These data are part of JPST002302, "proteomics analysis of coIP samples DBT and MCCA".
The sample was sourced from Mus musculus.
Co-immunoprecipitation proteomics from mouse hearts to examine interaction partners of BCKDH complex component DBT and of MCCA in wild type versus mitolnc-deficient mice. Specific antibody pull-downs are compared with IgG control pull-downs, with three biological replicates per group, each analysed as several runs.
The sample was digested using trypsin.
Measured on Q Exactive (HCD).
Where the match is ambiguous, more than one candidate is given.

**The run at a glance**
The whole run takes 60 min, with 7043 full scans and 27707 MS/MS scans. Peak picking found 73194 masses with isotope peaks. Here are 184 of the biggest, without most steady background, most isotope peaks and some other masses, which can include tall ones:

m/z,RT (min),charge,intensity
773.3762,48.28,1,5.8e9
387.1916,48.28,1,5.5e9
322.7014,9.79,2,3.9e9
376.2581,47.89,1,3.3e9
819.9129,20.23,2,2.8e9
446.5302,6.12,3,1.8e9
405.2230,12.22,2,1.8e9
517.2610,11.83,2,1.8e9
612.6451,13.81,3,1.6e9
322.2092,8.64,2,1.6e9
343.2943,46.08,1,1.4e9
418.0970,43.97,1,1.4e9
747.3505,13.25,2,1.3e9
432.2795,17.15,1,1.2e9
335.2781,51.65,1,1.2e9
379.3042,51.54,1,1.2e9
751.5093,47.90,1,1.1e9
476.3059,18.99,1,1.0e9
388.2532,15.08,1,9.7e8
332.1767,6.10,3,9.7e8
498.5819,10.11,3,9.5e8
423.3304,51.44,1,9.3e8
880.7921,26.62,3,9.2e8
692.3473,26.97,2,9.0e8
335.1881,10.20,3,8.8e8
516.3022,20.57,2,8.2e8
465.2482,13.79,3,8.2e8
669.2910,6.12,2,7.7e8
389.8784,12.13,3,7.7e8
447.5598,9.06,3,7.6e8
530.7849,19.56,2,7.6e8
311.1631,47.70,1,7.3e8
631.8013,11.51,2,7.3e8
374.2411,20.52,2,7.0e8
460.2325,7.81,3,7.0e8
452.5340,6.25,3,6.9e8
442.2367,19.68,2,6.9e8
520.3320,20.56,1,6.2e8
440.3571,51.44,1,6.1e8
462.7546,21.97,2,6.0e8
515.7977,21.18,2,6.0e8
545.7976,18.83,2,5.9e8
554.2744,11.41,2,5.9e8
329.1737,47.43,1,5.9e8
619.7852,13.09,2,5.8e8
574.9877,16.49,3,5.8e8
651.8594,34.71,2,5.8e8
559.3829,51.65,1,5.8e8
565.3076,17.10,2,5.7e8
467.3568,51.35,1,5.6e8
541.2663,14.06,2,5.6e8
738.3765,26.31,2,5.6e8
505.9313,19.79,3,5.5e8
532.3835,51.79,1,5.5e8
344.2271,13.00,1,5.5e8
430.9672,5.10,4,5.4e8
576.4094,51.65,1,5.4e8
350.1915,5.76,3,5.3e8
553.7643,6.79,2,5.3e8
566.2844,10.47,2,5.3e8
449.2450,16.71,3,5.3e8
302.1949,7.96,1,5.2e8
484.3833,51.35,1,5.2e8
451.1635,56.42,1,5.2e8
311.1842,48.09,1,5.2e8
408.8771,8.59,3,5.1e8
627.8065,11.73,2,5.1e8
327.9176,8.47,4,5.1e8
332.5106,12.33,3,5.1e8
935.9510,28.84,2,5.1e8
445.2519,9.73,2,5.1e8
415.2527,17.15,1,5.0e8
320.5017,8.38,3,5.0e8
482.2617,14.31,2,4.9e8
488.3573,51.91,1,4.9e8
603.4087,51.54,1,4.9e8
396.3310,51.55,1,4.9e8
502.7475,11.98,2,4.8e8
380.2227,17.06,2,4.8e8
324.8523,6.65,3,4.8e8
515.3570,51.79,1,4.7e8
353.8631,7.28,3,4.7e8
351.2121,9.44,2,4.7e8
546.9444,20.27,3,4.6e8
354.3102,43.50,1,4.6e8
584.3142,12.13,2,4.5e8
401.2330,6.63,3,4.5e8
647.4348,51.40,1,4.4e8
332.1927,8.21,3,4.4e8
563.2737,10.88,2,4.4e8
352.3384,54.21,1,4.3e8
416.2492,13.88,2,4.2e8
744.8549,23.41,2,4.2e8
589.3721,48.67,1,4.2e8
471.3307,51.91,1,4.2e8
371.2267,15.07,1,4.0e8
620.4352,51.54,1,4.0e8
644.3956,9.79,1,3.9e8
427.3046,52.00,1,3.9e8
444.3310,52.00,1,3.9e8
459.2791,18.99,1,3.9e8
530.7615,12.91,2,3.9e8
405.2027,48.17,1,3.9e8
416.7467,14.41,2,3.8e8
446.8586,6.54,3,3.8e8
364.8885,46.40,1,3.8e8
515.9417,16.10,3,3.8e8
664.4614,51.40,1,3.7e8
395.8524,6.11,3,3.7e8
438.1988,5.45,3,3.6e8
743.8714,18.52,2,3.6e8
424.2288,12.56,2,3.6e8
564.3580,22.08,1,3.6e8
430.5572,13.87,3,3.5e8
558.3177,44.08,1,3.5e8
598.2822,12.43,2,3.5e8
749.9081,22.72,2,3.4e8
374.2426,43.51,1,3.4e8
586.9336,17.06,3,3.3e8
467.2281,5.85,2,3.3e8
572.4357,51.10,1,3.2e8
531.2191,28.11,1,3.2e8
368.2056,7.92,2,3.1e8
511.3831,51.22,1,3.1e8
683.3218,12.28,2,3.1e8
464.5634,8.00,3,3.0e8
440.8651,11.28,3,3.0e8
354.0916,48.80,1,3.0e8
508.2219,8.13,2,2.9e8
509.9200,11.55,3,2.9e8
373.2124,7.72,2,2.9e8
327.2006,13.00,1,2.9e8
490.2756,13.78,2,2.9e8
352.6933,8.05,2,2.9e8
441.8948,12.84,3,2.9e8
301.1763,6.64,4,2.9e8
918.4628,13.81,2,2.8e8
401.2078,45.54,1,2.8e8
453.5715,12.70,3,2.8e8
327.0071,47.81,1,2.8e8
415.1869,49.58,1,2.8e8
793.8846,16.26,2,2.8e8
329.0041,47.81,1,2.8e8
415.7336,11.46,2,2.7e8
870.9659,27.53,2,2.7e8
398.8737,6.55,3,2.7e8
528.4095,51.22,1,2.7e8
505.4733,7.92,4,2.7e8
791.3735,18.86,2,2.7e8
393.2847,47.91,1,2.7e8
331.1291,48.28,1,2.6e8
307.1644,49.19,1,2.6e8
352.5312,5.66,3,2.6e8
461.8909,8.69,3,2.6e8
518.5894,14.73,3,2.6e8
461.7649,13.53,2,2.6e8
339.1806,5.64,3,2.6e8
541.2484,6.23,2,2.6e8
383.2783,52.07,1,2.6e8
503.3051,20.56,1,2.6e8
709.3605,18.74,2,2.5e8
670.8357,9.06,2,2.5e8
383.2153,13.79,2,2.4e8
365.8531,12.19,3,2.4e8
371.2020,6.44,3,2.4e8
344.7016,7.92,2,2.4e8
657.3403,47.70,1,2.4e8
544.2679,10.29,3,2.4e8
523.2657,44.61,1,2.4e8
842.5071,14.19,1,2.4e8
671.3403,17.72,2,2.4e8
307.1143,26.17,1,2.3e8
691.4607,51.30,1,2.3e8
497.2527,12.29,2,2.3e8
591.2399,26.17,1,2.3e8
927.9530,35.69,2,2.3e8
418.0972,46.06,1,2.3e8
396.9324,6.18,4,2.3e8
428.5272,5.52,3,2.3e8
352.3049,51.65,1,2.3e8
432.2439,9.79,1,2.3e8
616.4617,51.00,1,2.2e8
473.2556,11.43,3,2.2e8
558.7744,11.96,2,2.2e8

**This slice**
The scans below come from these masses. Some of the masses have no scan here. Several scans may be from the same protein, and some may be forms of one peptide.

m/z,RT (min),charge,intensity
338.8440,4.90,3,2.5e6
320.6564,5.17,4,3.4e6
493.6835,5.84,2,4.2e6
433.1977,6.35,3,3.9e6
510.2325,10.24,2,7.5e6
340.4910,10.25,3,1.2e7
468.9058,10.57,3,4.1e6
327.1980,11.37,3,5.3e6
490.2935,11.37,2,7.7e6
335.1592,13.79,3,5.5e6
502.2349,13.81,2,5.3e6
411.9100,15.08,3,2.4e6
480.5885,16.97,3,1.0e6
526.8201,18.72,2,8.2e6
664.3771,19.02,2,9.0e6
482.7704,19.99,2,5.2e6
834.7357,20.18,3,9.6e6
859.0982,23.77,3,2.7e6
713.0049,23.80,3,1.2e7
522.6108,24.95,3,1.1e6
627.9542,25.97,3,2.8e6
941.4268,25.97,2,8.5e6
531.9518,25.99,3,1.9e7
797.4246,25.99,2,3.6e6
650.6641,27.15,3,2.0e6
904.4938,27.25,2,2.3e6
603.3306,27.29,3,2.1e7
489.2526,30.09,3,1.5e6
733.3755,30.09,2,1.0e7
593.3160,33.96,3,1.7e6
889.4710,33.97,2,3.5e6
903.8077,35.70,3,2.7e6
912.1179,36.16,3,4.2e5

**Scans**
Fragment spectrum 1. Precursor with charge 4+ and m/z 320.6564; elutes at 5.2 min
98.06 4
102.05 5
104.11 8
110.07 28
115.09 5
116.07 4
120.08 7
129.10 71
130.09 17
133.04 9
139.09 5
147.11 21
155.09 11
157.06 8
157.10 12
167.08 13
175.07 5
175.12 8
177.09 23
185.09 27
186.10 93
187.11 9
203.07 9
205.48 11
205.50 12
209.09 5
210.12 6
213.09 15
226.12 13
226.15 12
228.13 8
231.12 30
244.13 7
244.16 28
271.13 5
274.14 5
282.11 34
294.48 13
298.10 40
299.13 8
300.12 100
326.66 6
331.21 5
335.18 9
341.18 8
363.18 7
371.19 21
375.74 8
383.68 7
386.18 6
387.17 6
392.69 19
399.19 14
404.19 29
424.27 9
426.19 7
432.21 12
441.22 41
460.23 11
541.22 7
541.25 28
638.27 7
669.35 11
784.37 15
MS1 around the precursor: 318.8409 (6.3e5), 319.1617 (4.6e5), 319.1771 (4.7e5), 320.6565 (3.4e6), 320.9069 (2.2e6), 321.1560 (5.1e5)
Peak identities: 110.07 = imm. H; 129.10 = y1-18; 130.09 = y1-17; 133.04 = imm. C(cam); 147.11 = y1; 157.10 = a2; 167.08 = b2-18; 175.07 = internal SD-28; 185.09 = b2; 203.07 = internal SD; 213.09 = internal PD; 226.15 = y2-18; 244.13 = internal DK; 244.16 = y2; 271.13 = y4^2+; 282.11 = b3-18; 294.48 = y7^3+; 298.10 = internal HC[+57.0215]; 300.12 = b3; 326.66 = y5-17^2+; 335.18 = y5^2+; 341.18 = internal PDK; 371.19 = a4; 383.68 = y6-18^2+; 386.18 = y3-18; 387.17 = y3-17; 392.69 = y6^2+; 399.19 = b4; 404.19 = y3; 426.19 = internal KHC[+57.0215]; 432.21 = y7-18^2+; 441.22 = y7^2+; 541.22 = internal DKHC[+57.0215]; 541.25 = y4; 638.27 = internal PDKHC[+57.0215]; 669.35 = y5; 784.37 = y6
Peptide call: PSDVPDKHC[+57.0215]PK
Probability: 0.99
Competing matches: nothing close

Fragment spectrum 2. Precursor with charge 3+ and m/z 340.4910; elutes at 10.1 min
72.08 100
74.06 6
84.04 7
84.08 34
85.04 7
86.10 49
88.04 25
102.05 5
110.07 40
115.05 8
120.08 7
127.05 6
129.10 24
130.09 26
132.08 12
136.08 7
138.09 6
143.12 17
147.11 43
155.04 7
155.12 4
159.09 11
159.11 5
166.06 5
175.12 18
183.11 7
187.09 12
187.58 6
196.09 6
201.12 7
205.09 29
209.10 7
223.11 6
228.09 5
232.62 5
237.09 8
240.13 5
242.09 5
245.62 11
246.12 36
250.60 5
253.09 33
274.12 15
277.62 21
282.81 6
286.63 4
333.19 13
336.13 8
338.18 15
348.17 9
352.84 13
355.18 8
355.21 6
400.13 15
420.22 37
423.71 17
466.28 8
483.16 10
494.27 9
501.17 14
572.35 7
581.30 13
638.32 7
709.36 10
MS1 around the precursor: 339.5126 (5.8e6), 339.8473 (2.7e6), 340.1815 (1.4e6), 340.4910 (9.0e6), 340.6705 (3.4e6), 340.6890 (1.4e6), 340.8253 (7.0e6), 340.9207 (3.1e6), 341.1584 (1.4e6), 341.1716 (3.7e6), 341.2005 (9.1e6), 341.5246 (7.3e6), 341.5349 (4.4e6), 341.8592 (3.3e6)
Peak identities: 72.08 = imm. V; 74.06 = y1^2+; 84.08 = imm. K-17; 88.04 = a1; 110.07 = imm. H; 127.05 = b2^2+; 129.10 = y1-18; 130.09 = y1-17; 147.11 = y1; 159.09 = imm. W; 183.11 = internal TV-18; 201.12 = internal TV; 242.09 = b4-18^2+; 246.12 = internal SW-28; 253.09 = b2; 274.12 = internal SW; 333.19 = y2; 336.13 = b3-64; 400.13 = b3; 420.22 = y3; 483.16 = b4-18; 501.17 = b4
Peptide call: DHM[+15.9949]TVSWK
Probability: 0.99
Competing matches: nothing close
Looks chimeric with: DGIEVHAGDKYR [z=4] - 175.12 = y1; 338.18 = y2; 466.28 = y3; 581.30 = y4; 638.32 = y5; 709.36 = y6

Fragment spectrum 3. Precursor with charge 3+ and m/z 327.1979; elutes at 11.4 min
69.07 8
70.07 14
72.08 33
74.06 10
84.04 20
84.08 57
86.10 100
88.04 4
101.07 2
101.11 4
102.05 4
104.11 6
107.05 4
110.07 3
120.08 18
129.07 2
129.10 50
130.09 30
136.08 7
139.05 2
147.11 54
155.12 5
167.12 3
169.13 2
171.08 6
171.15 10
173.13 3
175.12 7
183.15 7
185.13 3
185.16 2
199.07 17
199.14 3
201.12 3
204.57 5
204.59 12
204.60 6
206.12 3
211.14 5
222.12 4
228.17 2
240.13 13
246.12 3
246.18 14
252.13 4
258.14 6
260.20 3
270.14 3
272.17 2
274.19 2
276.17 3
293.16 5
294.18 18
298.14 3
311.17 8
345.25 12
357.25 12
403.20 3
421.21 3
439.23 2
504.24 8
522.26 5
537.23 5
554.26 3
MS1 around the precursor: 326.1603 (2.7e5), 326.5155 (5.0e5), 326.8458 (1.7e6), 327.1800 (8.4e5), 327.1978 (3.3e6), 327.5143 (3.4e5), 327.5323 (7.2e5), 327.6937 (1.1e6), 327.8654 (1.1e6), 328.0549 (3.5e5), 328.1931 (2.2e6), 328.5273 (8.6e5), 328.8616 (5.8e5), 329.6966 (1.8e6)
Peak identities: 72.08 = imm. V; 74.06 = y1^2+; 84.04 = imm. E-18; 84.08 = imm. K-17; 86.10 = imm. L/I; 101.11 = a1; 102.05 = imm. E; 129.10 = y1-18; 130.09 = y1-17; 136.08 = imm. Y; 147.11 = y1; 171.15 = internal VV-28; 173.13 = y3^2+; 199.14 = internal VV; 228.17 = y2-18; 240.13 = b2-18; 246.18 = y2; 258.14 = b2; 345.25 = y3; 403.20 = b3-18; 421.21 = b3; 504.24 = b4-18; 522.26 = b4
Peptide call: KEYTIVVK
Probability: 0.99
Competing matches: nothing close

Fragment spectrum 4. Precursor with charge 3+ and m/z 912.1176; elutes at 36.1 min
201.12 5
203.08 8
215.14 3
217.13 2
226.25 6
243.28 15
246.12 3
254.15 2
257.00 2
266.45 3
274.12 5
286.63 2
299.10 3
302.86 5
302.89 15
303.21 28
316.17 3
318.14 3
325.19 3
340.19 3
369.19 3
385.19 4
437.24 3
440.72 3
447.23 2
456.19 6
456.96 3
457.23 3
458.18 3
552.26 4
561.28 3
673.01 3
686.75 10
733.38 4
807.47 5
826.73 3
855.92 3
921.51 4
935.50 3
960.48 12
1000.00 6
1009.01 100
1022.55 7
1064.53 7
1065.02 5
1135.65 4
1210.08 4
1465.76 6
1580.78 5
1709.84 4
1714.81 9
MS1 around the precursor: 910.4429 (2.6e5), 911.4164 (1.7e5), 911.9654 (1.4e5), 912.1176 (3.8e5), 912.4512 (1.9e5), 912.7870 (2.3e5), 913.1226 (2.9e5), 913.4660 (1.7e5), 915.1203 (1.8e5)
Peak identities: 201.12 = internal LS; 203.08 = b2; 215.14 = internal IT; 246.12 = internal SW-28; 274.12 = internal SW; 303.21 = y2; 316.17 = b3; 340.19 = internal PLE; 385.19 = b4-18; 437.24 = internal EPPL; 552.26 = internal PPLED; 733.38 = y13^2+; 807.47 = y6; 921.51 = y7; 960.48 = y17^2+; 1000.00 = y18-18^2+; 1009.01 = y18^2+; 1022.55 = y8; 1064.53 = y19-18^2+; 1065.02 = y19-17^2+; 1135.65 = y9; 1210.08 = y21^2+; 1465.76 = y13; 1580.78 = y14; 1709.84 = y15
Peptide call: AMLSWEPPLEDGGSEITNYIIDKR
Probability: 0.99
Competing matches: nothing close

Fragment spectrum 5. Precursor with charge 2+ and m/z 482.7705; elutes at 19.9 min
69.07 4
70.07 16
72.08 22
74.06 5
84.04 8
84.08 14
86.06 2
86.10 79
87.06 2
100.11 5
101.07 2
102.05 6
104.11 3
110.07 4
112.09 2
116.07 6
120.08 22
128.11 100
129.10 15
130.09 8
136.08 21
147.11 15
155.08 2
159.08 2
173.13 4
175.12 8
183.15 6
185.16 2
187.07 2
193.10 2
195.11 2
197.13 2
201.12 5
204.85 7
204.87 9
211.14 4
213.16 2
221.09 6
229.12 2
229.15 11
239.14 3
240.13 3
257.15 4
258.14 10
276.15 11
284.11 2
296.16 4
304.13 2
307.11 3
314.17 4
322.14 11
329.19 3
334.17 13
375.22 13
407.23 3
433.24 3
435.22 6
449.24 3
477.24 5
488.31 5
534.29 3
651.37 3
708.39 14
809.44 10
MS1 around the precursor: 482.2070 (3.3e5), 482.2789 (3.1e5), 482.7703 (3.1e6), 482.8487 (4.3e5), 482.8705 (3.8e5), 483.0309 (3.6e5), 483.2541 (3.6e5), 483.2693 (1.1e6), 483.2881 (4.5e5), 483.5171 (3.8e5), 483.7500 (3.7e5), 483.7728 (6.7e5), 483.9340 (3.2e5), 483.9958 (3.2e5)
Peak identities: 72.08 = imm. V; 74.06 = imm. T; 84.04 = imm. E-18; 84.08 = imm. K-17; 86.10 = imm. L/I; 102.05 = imm. E; 128.11 = a1; 129.10 = y1-18; 130.09 = y1-17; 136.08 = imm. Y; 147.11 = y1; 159.08 = internal TG; 185.16 = internal IV-28; 193.10 = internal GY-28; 201.12 = internal VE-28; 213.16 = internal IV; 221.09 = internal GY; 229.12 = internal VE; 229.15 = a2; 239.14 = b2-18; 257.15 = b2; 258.14 = y2-18; 276.15 = y2; 296.16 = b3-18; 304.13 = internal TGY-18; 314.17 = b3; 322.14 = internal TGY; 334.17 = internal GYI; 375.22 = y3; 433.24 = internal GYIV; 435.22 = internal TGYI; 449.24 = a4; 477.24 = b4; 488.31 = y4; 651.37 = y5; 708.39 = y6; 809.44 = y7
Peptide call: [+42.0106]-LTGYIVEK
Probability: 0.30
Competing matches: [+42.0106]-ITGYLVEK (0.30); [+42.0106]-ITGYIVEK (0.30)
These differ only by I and L, which have the same mass.

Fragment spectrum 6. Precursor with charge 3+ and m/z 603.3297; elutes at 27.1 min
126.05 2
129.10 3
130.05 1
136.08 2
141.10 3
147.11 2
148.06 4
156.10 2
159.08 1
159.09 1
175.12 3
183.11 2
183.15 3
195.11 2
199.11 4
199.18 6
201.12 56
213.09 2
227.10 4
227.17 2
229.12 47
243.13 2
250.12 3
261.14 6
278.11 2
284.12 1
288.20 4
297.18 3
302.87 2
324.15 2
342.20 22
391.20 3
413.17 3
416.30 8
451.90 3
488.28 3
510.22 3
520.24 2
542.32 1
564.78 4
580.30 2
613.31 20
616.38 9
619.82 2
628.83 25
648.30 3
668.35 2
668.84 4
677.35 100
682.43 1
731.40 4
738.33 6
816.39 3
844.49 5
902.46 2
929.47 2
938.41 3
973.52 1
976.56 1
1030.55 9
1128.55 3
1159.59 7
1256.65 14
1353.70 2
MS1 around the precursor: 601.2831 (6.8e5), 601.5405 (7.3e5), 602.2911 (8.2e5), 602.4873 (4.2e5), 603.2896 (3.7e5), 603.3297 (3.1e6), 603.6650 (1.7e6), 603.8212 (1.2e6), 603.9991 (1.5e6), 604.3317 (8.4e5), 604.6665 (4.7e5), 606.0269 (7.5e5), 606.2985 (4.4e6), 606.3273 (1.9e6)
Peak identities: 129.10 = y1-18; 147.11 = y1; 195.11 = internal PP; 199.11 = internal PE-28; 199.18 = internal IL-28; 201.12 = a2; 227.10 = internal PE; 227.17 = internal IL; 229.12 = b2; 243.13 = internal EL; 284.12 = internal PEG; 324.15 = internal PPE; 342.20 = b3; 413.17 = internal PEGE; 416.30 = y3; 510.22 = internal PPEGE; 580.30 = y10^2+; 616.38 = y5; 619.82 = y11-18^2+; 628.83 = y11^2+; 668.35 = y12-18^2+; 668.84 = y12-17^2+; 677.35 = y12^2+; 731.40 = y6; 844.49 = y7; 973.52 = y8; 1030.55 = y9; 1159.59 = y10; 1256.65 = y11; 1353.70 = y12
Peptide call: DILIPPEGELDAELRK
Probability: 0.99
Competing matches: nothing close

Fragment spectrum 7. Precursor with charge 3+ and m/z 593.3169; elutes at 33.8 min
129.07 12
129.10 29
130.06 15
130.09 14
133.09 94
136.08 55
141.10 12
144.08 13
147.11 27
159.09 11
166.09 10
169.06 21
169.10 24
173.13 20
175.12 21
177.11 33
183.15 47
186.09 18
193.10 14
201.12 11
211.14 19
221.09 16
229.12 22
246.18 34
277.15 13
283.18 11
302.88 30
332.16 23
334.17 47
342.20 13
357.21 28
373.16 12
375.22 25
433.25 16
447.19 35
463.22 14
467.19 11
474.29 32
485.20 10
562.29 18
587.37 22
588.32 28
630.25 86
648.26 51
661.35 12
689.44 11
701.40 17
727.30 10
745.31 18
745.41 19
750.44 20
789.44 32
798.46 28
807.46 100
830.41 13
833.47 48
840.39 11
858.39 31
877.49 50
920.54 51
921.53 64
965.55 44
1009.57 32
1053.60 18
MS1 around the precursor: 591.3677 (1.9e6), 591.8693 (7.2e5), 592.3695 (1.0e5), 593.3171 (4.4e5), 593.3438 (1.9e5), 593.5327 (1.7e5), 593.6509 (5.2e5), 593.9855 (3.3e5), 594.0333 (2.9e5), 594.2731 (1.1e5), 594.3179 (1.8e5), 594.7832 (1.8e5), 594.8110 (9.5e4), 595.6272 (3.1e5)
Peak identities: 129.10 = y1-18; 130.09 = y1-17; 136.08 = imm. Y; 141.10 = a2; 147.11 = y1; 169.10 = b2; 183.15 = internal PI-28; 193.10 = internal GY-28; 201.12 = internal VE-28; 211.14 = internal PI; 221.09 = internal GY; 229.12 = internal VE; 246.18 = y2; 277.15 = internal YL; 332.16 = b3; 334.17 = internal IGY; 342.20 = internal LVE; 357.21 = y3-18; 375.22 = y3; 433.25 = internal GYLV; 447.19 = b4; 474.29 = y4; 587.37 = y5; 630.25 = b7-18; 648.26 = b7; 727.30 = b8-18; 745.31 = b8; 750.44 = y6; 789.44 = y7-18; 807.46 = y7; 830.41 = a9; 840.39 = b9-18; 858.39 = b9; 920.54 = y8
Peptide call: PAYDGGSPIIGYLVEVK
Probability: 0.99
Competing matches: nothing close

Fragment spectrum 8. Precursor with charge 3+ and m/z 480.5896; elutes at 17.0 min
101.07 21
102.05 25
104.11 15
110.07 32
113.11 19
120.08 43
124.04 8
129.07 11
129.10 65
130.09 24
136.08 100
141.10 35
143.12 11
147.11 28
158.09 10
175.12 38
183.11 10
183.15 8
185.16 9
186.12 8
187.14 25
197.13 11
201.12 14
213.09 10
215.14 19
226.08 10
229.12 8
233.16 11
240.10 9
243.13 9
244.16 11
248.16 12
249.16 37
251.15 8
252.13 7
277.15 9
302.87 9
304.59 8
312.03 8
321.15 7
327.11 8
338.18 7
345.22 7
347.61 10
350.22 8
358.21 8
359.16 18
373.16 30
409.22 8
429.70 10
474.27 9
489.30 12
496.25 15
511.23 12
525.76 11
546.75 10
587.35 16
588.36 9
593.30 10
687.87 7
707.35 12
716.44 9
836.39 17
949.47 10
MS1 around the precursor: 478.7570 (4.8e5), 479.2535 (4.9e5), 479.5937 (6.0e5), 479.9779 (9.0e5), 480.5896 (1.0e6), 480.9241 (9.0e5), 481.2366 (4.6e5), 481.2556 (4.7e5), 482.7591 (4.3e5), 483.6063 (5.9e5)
Peak identities: 102.05 = imm. E; 129.10 = y1-18; 130.09 = y1-17; 136.08 = imm. Y; 147.11 = y1; 249.16 = a2; 277.15 = b2; 525.76 = y9^2+; 593.30 = y5; 707.35 = y6; 836.39 = y7; 949.47 = y8
Peptide call: YILTLENSC[+71.0371]GKK
Probability: 0.70
Competing matches: nothing close

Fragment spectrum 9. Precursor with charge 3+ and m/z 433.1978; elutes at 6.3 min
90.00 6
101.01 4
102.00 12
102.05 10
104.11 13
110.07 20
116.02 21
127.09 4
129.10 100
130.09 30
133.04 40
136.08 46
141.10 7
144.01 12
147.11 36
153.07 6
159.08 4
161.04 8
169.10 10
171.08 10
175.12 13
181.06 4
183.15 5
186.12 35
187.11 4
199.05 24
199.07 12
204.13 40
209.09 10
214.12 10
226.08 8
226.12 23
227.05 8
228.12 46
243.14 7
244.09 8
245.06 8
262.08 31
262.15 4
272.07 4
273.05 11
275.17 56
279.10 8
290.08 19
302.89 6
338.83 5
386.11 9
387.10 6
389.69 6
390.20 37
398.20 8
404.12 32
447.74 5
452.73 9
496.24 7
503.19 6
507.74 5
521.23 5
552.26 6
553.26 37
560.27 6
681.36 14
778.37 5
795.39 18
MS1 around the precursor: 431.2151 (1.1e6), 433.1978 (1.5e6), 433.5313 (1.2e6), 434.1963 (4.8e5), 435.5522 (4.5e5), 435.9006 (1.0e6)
Peak identities: 102.05 = imm. E; 129.10 = y1-18; 130.09 = y1-17; 133.04 = a1; 136.08 = imm. Y; 147.11 = y1; 186.12 = y2-18; 187.11 = y2-17; 204.13 = y2; 214.12 = internal NV; 226.08 = internal EN-18; 243.14 = internal NK; 244.09 = internal EN; 262.08 = a2; 272.07 = b2-18; 275.17 = y3; 279.10 = internal YD; 290.08 = b2; 386.11 = b3-18; 387.10 = b3-17; 389.69 = y7-17^2+; 390.20 = y4; 398.20 = y7^2+; 404.12 = b3; 447.74 = y8^2+; 496.24 = y9-17^2+; 503.19 = b4; 521.23 = internal NKYD; 553.26 = y5; 560.27 = y10-18^2+; 681.36 = y6; 778.37 = y7-17; 795.39 = y7
Peptide call: C[+57.0215]ENVNKYDAGK
Probability: 0.99
Competing matches: nothing close

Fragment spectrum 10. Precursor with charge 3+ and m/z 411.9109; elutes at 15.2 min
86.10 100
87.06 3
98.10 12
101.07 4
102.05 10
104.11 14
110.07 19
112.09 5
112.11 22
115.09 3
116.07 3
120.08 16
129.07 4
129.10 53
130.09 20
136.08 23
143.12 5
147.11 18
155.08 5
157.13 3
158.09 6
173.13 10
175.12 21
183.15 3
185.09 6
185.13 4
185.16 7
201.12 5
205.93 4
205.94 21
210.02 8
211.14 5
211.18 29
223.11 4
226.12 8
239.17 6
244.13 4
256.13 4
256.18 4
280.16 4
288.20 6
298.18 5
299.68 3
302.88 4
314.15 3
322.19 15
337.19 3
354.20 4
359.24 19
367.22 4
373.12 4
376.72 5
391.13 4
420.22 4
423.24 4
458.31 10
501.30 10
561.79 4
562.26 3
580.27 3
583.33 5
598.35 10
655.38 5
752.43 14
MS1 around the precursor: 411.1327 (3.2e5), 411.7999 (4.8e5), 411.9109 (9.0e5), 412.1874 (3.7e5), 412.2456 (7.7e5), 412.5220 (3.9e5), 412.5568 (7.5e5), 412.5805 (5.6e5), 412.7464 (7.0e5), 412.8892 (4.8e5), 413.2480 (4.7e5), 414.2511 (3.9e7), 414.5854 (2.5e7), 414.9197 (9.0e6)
Peak identities: 86.10 = imm. L/I; 98.10 = a1; 129.10 = y1-18; 130.09 = y1-17; 147.11 = y1; 211.18 = a2; 239.17 = b2; 256.13 = internal PAS; 299.68 = y6^2+; 354.20 = b3; 367.22 = b7^2+; 376.72 = y8^2+; 420.22 = internal PGPPA; 501.30 = y5; 598.35 = y6; 655.38 = y7; 752.43 = y8
Peptide call: [+26.0157]-VLDKPGPPASVK
Probability: 0.85
Competing matches: nothing close

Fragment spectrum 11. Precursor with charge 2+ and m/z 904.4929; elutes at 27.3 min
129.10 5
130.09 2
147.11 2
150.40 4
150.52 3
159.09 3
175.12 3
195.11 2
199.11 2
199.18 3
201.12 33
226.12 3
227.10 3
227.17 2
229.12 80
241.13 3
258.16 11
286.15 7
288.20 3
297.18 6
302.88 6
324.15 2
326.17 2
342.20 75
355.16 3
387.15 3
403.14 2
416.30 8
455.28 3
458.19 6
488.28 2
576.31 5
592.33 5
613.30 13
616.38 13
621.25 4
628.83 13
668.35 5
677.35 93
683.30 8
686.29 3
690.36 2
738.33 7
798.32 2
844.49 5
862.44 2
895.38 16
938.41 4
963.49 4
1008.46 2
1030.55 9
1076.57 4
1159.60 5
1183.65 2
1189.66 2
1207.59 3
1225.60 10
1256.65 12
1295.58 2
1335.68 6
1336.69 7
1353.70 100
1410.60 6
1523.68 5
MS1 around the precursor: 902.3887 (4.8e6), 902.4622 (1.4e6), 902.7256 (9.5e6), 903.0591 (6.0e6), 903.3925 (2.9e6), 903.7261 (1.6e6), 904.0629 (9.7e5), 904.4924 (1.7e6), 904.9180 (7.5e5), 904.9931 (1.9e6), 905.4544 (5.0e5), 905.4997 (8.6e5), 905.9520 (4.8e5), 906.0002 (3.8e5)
The same neutral mass as scan 6, in a different charge state and at about the same time. The peaks in common include that scan's y5, y7, y9, y10, y11, y11^2+, y12 and y12^2+.
Peak identities: 129.10 = y1-18; 130.09 = y1-17; 147.11 = y1; 195.11 = internal PP; 199.11 = internal PE-28; 199.18 = internal IL-28; 201.12 = a2; 227.10 = internal PE; 227.17 = internal IL; 229.12 = b2; 324.15 = internal PPE; 342.20 = b3; 416.30 = y3; 455.28 = b4; 616.38 = y5; 628.83 = y11^2+; 668.35 = y12-18^2+; 677.35 = y12^2+; 844.49 = y7; 1030.55 = y9; 1159.60 = y10; 1256.65 = y11; 1335.68 = y12-18; 1336.69 = y12-18 13C; 1353.70 = y12
Peptide call: DILIPPEGELDAELRK
Probability: 0.99
Competing matches: nothing close

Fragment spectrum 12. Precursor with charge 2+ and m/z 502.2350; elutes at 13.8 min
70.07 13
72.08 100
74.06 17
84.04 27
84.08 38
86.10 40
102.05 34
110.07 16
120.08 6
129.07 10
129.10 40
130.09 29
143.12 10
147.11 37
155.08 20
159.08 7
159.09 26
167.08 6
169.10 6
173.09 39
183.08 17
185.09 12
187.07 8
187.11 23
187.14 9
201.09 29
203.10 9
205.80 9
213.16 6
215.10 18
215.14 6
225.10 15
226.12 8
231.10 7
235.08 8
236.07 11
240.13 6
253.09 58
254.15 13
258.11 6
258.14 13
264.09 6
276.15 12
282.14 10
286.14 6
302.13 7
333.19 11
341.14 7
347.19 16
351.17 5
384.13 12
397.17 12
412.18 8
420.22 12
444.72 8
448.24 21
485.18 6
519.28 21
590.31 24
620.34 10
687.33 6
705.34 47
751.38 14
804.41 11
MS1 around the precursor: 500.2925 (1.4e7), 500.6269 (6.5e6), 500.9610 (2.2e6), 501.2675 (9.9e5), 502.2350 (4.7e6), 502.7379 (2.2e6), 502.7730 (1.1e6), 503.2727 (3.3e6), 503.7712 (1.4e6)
Compared with scan 2, this peptide measures about 16.00 Da lighter. Shared peaks include that scan's b2, y1, y2 and y3. Shifted by that mass: that scan's b3 to 384.13, b4 to 485.18.
Peak identities: 72.08 = imm. V; 74.06 = imm. T; 84.08 = imm. K-17; 110.07 = imm. H; 129.10 = y1-18; 130.09 = y1-17; 147.11 = y1; 159.09 = imm. W; 225.10 = a2; 235.08 = b2-18; 253.09 = b2; 333.19 = y2; 384.13 = b3; 420.22 = y3; 444.72 = y7^2+; 485.18 = b4; 620.34 = y5; 751.38 = y6
Peptide call: DHMTVSWK
Probability: 0.99
Competing matches: nothing close

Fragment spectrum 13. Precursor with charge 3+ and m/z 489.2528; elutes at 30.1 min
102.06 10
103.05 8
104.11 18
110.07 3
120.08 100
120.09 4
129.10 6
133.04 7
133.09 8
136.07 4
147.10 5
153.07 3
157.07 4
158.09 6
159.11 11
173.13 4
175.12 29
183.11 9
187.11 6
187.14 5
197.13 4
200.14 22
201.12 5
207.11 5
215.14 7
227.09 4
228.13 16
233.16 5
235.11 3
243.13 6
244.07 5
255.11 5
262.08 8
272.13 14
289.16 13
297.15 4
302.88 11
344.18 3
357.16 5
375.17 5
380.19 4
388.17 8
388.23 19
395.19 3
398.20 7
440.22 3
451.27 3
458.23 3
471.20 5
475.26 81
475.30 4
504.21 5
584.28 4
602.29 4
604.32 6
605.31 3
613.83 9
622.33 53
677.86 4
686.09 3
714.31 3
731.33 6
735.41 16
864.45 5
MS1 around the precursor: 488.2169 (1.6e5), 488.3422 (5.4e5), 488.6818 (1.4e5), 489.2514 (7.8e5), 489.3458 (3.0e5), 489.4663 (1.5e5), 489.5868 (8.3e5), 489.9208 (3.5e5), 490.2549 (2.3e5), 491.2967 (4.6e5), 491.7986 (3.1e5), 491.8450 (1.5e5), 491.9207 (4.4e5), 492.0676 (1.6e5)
Peak identities: 102.06 = imm. E; 120.08 = imm. F; 133.04 = imm. C(cam); 158.09 = y1-17; 159.11 = internal SV-28; 175.12 = y1; 187.11 = internal SV; 187.14 = internal TL-28; 197.13 = internal TL-18; 200.14 = a2; 207.11 = internal FS-28; 215.14 = internal TL; 228.13 = b2; 235.11 = internal FS; 243.13 = internal LE; 244.07 = internal C[+57.0215]T-18; 262.08 = internal C[+57.0215]T; 272.13 = y2-17; 289.16 = y2; 344.18 = internal TLE; 357.16 = internal LC[+57.0215]T-18; 375.17 = internal LC[+57.0215]T; 388.17 = b3; 388.23 = y3; 458.23 = y4-17; 471.20 = b4-18; 475.26 = y4; 504.21 = internal C[+57.0215]TLE; 584.28 = b5-18; 602.29 = b5; 604.32 = y5-18; 622.33 = y5; 714.31 = b6-17; 731.33 = b6; 735.41 = y6; 864.45 = y7
Peptide call: NLC[+57.0215]TLELFSVNR
Probability: 0.99
Competing matches: nothing close

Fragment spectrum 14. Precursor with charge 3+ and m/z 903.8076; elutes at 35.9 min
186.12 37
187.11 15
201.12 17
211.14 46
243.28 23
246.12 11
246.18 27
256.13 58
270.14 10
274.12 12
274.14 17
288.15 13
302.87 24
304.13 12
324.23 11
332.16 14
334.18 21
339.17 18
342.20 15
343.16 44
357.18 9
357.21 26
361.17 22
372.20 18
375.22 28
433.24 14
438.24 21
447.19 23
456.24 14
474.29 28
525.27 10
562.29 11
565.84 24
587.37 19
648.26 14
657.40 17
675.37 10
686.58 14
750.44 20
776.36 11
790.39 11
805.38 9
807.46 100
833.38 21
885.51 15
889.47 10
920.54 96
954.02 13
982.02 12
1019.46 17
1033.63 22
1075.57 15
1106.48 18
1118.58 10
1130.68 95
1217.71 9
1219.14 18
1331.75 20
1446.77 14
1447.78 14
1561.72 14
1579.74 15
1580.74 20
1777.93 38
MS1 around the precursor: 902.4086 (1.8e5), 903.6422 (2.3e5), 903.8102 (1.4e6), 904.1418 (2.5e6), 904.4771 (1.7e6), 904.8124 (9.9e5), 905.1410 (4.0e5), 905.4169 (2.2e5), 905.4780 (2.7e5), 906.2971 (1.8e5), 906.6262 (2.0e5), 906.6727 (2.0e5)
Relative to scan 7, this peptide measures about 931.47 Da heavier. Shared peaks include scan 7's y2, y3, y4, y5, y6, y7 and y8. Moved by the same mass: scan 7's b7 to 1579.74 (b16 here).
Peak identities: 186.12 = internal GK; 187.11 = internal SV; 201.12 = internal SL; 211.14 = internal PI; 246.12 = internal SW-28; 246.18 = y2; 256.13 = b3-18; 270.14 = internal SLS-18; 274.12 = internal SW; 274.14 = b3; 288.15 = internal SLS; 324.23 = internal PII; 332.16 = internal PAY; 334.18 = internal IGY; 342.20 = internal LVE; 343.16 = b4-18; 357.21 = y3-18; 361.17 = b4; 372.20 = internal WGK; 375.22 = y3; 433.24 = internal GYLV; 447.19 = internal PAYD; 456.24 = b5-18; 474.29 = y4; 565.84 = y10^2+; 587.37 = y5; 657.40 = internal PIIGYL; 750.44 = y6; 807.46 = y7; 889.47 = y17^2+; 920.54 = y8; 982.02 = y19^2+; 1033.63 = y9; 1130.68 = y10; 1217.71 = y11; 1331.75 = y13; 1446.77 = y14; 1447.78 = y14 13C; 1561.72 = b16-18; 1579.74 = b16; 1580.74 = b16 13C; 1777.93 = y17
Peptide call: SSVSLSWGKPAYDGGSPIIGYLVEVK
Probability: 0.99
Competing matches: nothing close

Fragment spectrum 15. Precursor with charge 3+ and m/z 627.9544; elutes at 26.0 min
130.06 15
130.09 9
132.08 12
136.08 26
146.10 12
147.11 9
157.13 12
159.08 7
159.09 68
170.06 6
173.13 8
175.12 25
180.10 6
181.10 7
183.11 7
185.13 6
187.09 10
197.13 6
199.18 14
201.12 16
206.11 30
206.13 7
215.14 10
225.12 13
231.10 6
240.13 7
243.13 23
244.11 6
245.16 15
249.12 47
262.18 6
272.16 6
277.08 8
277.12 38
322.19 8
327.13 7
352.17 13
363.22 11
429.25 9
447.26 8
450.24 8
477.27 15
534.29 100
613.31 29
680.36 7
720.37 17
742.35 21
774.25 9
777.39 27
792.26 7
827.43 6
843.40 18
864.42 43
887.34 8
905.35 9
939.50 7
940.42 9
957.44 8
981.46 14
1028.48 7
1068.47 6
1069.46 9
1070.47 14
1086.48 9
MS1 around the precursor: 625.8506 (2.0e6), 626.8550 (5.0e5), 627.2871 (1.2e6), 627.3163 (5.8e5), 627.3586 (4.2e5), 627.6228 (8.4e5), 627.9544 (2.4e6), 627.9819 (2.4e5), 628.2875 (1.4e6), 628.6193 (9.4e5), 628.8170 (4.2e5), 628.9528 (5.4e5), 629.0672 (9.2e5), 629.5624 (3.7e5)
Peak identities: 136.08 = imm. Y; 175.12 = y1; 249.12 = a2; 272.16 = internal TGL; 277.12 = b2; 322.19 = y2; 450.24 = y3; 613.31 = y4; 742.35 = y5; 843.40 = y6; 940.42 = y7-17; 957.44 = y7; 1068.47 = y8-18; 1069.46 = y8-17; 1070.47 = y8-17 13C; 1086.48 = y8
Peptide call: FEVTGLM[+15.9949]ENTEYQFR at M+2
Probability: 0.99
Competing matches: nothing close

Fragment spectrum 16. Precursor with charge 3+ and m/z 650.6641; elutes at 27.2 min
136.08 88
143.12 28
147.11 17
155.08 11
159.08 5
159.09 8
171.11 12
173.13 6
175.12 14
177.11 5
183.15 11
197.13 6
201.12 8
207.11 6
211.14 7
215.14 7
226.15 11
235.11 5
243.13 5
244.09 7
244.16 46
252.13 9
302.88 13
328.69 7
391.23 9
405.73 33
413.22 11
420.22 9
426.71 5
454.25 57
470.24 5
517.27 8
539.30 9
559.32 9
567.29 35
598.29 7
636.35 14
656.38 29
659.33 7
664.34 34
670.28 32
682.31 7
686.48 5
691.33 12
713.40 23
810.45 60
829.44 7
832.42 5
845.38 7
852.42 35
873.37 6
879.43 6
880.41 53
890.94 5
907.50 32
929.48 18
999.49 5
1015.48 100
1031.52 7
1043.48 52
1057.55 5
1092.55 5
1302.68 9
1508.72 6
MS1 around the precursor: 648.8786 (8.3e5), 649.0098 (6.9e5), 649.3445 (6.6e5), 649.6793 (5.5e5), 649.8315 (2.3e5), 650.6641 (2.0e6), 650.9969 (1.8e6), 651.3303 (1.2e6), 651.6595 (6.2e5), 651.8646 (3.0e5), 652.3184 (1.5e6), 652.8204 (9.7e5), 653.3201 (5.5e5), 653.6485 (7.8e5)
Peak identities: 136.08 = imm. Y; 143.12 = a2; 147.11 = y1; 155.08 = internal PG; 171.11 = b2; 183.15 = internal PL-28; 207.11 = internal YA-28; 211.14 = internal PL; 226.15 = y2-18; 235.11 = internal YA; 244.16 = y2; 252.13 = internal PPG; 328.69 = y6^2+; 391.23 = y3; 405.73 = y8^2+; 413.22 = internal PPAF; 420.22 = internal PGPPA; 454.25 = y9^2+; 517.27 = internal PPGPPA; 559.32 = y5; 567.29 = internal PGPPAF; 656.38 = y6; 670.28 = b6; 713.40 = y7; 810.45 = y8; 852.42 = a8; 880.41 = b8; 907.50 = y9; 1015.48 = a9; 1043.48 = b9
Peptide call: AVYAQDPLYPPGPPAFPK with a sodium ion in place of a proton (+21.982 Da); the site is not settled
Probability: 0.90
Competing matches: nothing close

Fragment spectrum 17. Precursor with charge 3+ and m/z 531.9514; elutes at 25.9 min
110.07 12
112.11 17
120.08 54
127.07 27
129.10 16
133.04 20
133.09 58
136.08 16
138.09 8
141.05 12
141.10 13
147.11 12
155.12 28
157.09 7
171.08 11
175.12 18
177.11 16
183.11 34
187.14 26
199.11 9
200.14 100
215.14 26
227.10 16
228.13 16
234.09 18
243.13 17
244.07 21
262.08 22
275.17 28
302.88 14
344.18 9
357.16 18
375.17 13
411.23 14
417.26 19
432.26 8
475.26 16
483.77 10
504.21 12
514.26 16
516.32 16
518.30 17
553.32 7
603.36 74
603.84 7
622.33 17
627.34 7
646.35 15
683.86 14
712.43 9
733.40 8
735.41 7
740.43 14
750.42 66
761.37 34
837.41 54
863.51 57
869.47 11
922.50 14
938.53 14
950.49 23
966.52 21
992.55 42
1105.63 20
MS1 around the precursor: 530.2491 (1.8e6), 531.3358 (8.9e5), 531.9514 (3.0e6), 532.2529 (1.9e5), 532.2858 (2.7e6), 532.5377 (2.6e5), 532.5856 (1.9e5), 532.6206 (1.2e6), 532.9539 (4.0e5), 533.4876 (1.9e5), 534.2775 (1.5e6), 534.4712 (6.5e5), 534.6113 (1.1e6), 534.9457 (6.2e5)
Relative to scan 13, this peptide measures about 128.10 Da heavier. The peaks in common include that scan's b2. Shifted by that mass: that scan's y2 to 417.26 (y3 here), y3 to 516.32 (y4 here), y4 to 603.36 (y5 here), y5 to 750.42 (y6 here), y6 to 863.51 (y7 here).
Peak identities: 120.08 = imm. F; 129.10 = y1-18; 133.04 = imm. C(cam); 147.11 = y1; 200.14 = a2; 228.13 = b2; 344.18 = internal TLE; 357.16 = internal LC[+57.0215]T-18; 375.17 = internal LC[+57.0215]T; 417.26 = y3; 432.26 = y7^2+; 504.21 = internal C[+57.0215]TLE; 516.32 = y4; 553.32 = y9^2+; 603.36 = y5; 603.84 = y10^2+; 683.86 = y11^2+; 733.40 = y6-17; 750.42 = y6; 863.51 = y7; 992.55 = y8; 1105.63 = y9
Peptide call: NLC[+57.0215]TLELFSVNRK
Probability: 0.99
Competing matches: nothing close

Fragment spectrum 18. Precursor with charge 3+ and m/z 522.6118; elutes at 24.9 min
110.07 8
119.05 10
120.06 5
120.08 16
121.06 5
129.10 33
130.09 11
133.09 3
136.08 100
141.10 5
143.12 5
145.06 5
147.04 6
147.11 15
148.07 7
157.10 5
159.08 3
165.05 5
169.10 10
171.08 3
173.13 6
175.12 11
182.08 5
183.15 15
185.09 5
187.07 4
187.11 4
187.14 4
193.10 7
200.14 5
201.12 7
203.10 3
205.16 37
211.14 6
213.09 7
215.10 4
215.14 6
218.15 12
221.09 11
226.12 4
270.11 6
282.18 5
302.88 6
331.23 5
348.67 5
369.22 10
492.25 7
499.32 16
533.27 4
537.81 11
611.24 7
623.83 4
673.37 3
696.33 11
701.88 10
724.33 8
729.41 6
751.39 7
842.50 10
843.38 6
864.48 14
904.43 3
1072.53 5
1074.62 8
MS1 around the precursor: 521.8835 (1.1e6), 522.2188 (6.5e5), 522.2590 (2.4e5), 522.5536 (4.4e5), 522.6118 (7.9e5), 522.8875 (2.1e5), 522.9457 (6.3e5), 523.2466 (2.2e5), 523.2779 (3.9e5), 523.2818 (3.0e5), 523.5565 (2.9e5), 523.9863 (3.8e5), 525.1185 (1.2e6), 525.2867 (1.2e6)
Peak identities: nothing assigned
Peptide call: none found

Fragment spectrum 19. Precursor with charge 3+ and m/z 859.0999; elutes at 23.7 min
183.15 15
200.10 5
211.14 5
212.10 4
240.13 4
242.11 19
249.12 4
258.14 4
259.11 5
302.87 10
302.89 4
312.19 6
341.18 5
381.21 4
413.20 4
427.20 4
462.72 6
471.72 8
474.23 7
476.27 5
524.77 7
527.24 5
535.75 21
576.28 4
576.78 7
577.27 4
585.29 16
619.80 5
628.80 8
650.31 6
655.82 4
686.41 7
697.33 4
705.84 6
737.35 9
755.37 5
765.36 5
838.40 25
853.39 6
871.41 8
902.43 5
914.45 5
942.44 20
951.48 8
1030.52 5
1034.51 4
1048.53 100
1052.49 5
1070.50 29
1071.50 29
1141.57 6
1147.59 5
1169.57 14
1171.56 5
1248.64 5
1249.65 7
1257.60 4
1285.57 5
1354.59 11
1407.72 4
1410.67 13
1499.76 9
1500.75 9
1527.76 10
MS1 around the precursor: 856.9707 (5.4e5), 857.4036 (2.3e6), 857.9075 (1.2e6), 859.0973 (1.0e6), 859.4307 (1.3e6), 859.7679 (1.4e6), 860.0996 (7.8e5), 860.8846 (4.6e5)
Peak identities: 183.15 = internal PI-28; 200.10 = internal AQ; 211.14 = internal PI; 212.10 = internal PN; 258.14 = y2-18; 312.19 = internal PIT; 427.20 = b7-18^2+; 462.72 = b8-18^2+; 471.72 = b8^2+; 474.23 = b4; 476.27 = y4; 524.77 = y9^2+; 527.24 = b9-17^2+; 535.75 = b9^2+; 576.28 = b10-18^2+; 585.29 = b10^2+; 619.80 = b11-18^2+; 628.80 = b11^2+; 650.31 = y5; 705.84 = b13-18^2+; 737.35 = y6; 755.37 = b14-18^2+; 838.40 = y7; 853.39 = b7-18; 871.41 = b7; 914.45 = a8; 942.44 = b8; 951.48 = y8; 1030.52 = y9-18; 1048.53 = y9; 1052.49 = b9-18; 1070.50 = b9; 1071.50 = b9 13C; 1141.57 = b21-18^2+; 1147.59 = y10; 1169.57 = b10; 1248.64 = y11; 1249.65 = y11 13C; 1410.67 = b13-18; 1499.76 = a14; 1500.75 = a14 13C; 1527.76 = b14
Peptide call: ETSRPNWAQVSATVPITSC[+71.0371]TVEK
Probability: 0.90
Competing matches: nothing close

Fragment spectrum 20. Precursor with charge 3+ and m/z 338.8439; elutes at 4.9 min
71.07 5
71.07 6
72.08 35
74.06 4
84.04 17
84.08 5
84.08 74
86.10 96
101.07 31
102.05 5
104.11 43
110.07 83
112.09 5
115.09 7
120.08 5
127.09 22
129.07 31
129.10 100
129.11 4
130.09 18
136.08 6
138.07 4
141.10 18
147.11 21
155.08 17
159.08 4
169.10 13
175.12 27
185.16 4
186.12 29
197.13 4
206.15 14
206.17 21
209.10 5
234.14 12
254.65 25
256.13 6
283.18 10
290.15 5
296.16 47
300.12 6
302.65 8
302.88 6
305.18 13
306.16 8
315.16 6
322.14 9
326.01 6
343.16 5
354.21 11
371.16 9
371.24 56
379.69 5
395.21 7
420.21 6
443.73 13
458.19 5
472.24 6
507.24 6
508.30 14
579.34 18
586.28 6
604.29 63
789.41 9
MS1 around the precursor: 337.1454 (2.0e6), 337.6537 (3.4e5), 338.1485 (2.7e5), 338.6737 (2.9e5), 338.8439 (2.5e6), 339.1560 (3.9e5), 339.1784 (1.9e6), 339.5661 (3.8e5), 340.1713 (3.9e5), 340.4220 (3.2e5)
Peak identities: 74.06 = y1^2+; 84.08 = imm. K-17; 101.07 = a2; 129.07 = b2; 129.10 = y1-18; 130.09 = y1-17; 147.11 = y1; 234.14 = y2; 283.18 = internal PGK; 296.16 = y9^3+; 300.12 = internal PSD; 302.65 = y6^2+; 305.18 = y3; 315.16 = y10^3+; 371.16 = internal PSDA; 395.21 = y8^2+; 420.21 = y4; 443.73 = y9^2+; 458.19 = internal PSDAS; 472.24 = y10^2+; 507.24 = y5; 586.28 = y6-18; 604.29 = y6; 789.41 = y8
Peptide call: AGPGKPSDASK
Probability: 0.99
Competing matches: nothing close

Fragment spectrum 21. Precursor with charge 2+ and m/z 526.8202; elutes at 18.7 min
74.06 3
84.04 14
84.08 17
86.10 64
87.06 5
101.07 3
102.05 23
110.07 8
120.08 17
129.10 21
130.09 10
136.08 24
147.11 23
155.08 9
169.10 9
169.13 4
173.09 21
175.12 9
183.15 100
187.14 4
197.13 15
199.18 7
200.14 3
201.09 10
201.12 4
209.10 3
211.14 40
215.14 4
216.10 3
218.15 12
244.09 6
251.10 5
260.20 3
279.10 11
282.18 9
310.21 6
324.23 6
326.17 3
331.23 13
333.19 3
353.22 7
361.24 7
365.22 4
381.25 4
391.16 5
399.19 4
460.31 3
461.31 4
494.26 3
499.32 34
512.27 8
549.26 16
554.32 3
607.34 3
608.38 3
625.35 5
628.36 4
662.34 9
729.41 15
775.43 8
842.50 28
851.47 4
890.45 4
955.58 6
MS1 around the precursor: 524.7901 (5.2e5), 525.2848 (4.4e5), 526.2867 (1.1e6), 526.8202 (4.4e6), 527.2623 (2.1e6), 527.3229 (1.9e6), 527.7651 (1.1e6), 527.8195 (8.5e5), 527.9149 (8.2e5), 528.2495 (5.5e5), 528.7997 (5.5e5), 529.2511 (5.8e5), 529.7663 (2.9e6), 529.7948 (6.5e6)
Peak identities: 74.06 = imm. T; 84.04 = imm. E-18; 84.08 = imm. K-17; 86.10 = imm. L/I; 102.05 = imm. E; 129.10 = y1-18; 130.09 = y1-17; 147.11 = y1; 169.10 = internal PA; 183.15 = a2; 187.14 = internal LT-28; 197.13 = internal LT-18; 200.14 = y2-18; 201.12 = y2-17; 211.14 = b2; 215.14 = internal LT; 218.15 = y2; 282.18 = internal PAI; 324.23 = b3; 331.23 = y3; 353.22 = internal PAIA; 399.19 = internal TEPA; 499.32 = y5; 554.32 = b5; 628.36 = y6; 729.41 = y7; 842.50 = y8; 955.58 = y9
Peptide call: PILTEPAIAK
Probability: 0.99
Competing matches: nothing close

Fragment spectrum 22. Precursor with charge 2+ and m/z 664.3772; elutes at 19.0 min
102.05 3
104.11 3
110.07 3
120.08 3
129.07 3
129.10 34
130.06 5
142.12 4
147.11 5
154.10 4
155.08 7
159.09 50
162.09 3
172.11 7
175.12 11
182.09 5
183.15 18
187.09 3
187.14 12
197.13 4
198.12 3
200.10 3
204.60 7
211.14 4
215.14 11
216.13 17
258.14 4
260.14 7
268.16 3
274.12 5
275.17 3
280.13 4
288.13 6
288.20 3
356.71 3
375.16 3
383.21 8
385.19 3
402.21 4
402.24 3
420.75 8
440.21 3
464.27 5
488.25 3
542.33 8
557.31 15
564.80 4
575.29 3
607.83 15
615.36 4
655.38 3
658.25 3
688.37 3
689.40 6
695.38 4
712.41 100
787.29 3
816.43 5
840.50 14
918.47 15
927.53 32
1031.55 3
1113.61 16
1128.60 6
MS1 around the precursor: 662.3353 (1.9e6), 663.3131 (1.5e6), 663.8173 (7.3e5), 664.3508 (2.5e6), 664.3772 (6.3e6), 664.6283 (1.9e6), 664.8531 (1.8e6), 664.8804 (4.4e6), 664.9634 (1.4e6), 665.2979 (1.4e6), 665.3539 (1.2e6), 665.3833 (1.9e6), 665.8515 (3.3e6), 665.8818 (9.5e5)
Peak identities: 159.09 = imm. W; 175.12 = y1; 187.14 = a2; 197.13 = b2-18; 198.12 = internal SK-18; 215.14 = b2; 216.13 = internal SK; 260.14 = internal TW-28; 274.12 = internal WS; 288.13 = internal TW; 288.20 = y2; 356.71 = y6^2+; 375.16 = internal TWS; 383.21 = b3-18; 402.21 = internal WSK; 402.24 = y3; 420.75 = y7^2+; 464.27 = y8^2+; 488.25 = b4; 557.31 = y9^2+; 607.83 = y10^2+; 615.36 = y5; 695.38 = b6-18; 712.41 = y6; 840.50 = y7; 927.53 = y8; 1113.61 = y9
Peptide call: ITWSKPNVNLR
Probability: 0.99
Competing matches: nothing close
Looks chimeric with: QAPIGGDFPAVQK [z=2] - 147.11 = y1; 200.10 = b2; 275.17 = y2; 542.33 = y5; 689.40 = y6; 918.47 = y9; 1031.55 = y10; 1128.60 = y11

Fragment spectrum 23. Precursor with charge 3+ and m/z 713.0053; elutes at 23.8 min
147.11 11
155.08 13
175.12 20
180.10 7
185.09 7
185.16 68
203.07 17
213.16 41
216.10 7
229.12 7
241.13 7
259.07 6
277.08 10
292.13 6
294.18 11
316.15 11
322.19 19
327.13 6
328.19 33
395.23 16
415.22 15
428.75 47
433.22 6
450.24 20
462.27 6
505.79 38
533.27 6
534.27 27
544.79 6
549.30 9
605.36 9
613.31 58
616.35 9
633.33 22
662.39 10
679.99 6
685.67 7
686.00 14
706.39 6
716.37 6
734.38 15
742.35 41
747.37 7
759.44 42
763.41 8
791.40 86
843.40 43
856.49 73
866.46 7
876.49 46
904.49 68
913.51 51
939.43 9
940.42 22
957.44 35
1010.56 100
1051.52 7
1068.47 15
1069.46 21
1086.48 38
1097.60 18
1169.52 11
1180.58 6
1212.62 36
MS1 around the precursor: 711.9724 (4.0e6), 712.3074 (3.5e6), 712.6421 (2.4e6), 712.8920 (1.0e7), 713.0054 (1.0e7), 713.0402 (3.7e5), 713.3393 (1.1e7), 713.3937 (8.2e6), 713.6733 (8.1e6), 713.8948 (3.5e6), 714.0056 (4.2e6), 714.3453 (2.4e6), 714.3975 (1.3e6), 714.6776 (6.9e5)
Peak identities: 175.12 = y1; 216.10 = internal NT; 229.12 = internal EV; 241.13 = b2-17; 259.07 = internal M[+15.9949]E-18; 277.08 = internal M[+15.9949]E; 292.13 = internal YQ; 322.19 = y2; 433.22 = y3-17; 450.24 = y3; 534.27 = b4; 613.31 = y4; 633.33 = b5; 706.39 = a6; 716.37 = b6-18; 734.38 = b6; 742.35 = y5; 763.41 = a7; 791.40 = b7; 843.40 = y6; 876.49 = a8; 904.49 = b8; 939.43 = y7-18; 957.44 = y7; 1051.52 = b9; 1068.47 = y8-18; 1069.46 = y8-17; 1086.48 = y8; 1169.52 = y9-64
Peptide call: TRFEVTGLM[+15.9949]ENTEYQFR
Probability: 0.99
Competing matches: nothing close
Looks chimeric with: VLDSPGPPGPITFK [z=2] - 147.11 = y1; 213.16 = b2; 294.18 = y2; 328.19 = b3; 395.23 = y3; 415.22 = b4; 605.36 = y5; 662.39 = y6; 759.44 = y7; 856.49 = y8; 913.51 = y9; 1010.56 = y10; 1097.60 = y11; 1212.62 = y12

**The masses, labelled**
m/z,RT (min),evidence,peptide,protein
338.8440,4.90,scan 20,AGPGKPSDASK,Ttn
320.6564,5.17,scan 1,PSDVPDKHC[+57.0215]PK,Ttn
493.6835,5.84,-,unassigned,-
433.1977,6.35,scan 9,C[+57.0215]ENVNKYDAGK,Ttn
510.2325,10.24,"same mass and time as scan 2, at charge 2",DHM[+15.9949]TVSWK,Ttn
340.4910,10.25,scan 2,DHM[+15.9949]TVSWK,Ttn
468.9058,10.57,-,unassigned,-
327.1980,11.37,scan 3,KEYTIVVK,Ttn
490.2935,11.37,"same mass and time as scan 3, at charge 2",KEYTIVVK,Ttn
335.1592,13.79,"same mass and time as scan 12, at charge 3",DHMTVSWK,Ttn
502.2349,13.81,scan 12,DHMTVSWK,Ttn
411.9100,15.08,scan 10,[+26.0157]-VLDKPGPPASVK,Ttn
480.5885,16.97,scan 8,YILTLENSC[+71.0371]GKK (uncertain),"Ttn, if the peptide is right"
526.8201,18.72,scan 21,PILTEPAIAK,Ttn
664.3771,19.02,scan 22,ITWSKPNVNLR,Ttn
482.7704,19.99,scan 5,[+42.0106]-LTGYIVEK (I or L uncertain),Ttn
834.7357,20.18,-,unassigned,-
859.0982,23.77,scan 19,ETSRPNWAQVSATVPITSC[+71.0371]TVEK,Ttn
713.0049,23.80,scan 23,TRFEVTGLM[+15.9949]ENTEYQFR,Ttn
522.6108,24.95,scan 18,unassigned,-
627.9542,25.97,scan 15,FEVTGLM[+15.9949]ENTEYQFR at M+2,Ttn
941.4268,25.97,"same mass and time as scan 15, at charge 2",FEVTGLM[+15.9949]ENTEYQFR at M+2,Ttn
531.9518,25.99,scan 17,NLC[+57.0215]TLELFSVNRK,Ttn
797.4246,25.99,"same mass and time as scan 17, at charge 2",NLC[+57.0215]TLELFSVNRK,Ttn
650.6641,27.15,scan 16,AVYAQDPLYPPGPPAFPK with a sodium ion in place of a proton (+21.982 Da) (unlocalised),Ttn
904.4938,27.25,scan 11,DILIPPEGELDAELRK,Ttn
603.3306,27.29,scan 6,DILIPPEGELDAELRK,Ttn
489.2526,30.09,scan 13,NLC[+57.0215]TLELFSVNR,Ttn
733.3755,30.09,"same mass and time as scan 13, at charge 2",NLC[+57.0215]TLELFSVNR,Ttn
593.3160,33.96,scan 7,PAYDGGSPIIGYLVEVK,Ttn
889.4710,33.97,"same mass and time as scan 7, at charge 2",PAYDGGSPIIGYLVEVK,Ttn
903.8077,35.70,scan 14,SSVSLSWGKPAYDGGSPIIGYLVEVK,Ttn
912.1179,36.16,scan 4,AMLSWEPPLEDGGSEITNYIIDKR,Ttn

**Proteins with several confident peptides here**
- Scans 1, 2, 3, 4, 5, 6, 7, 9, 10, 11, 12, 13, 14, 15, 16, 17, 19, 20, 21, 22 and 23: 19 peptides of Titin (Ttn, A2ASS6). These scans cover residues 21138-21150, 21174-21185, 21194-21240, 21262-21271, 21291-21298, 21308-21315, 21357-21385, 21392-21417, 21436-21452, 21464-21490, 21514-21524, 21542-21552 and 21564-21571 of its 35213 residues. Scan 8 may belong here too.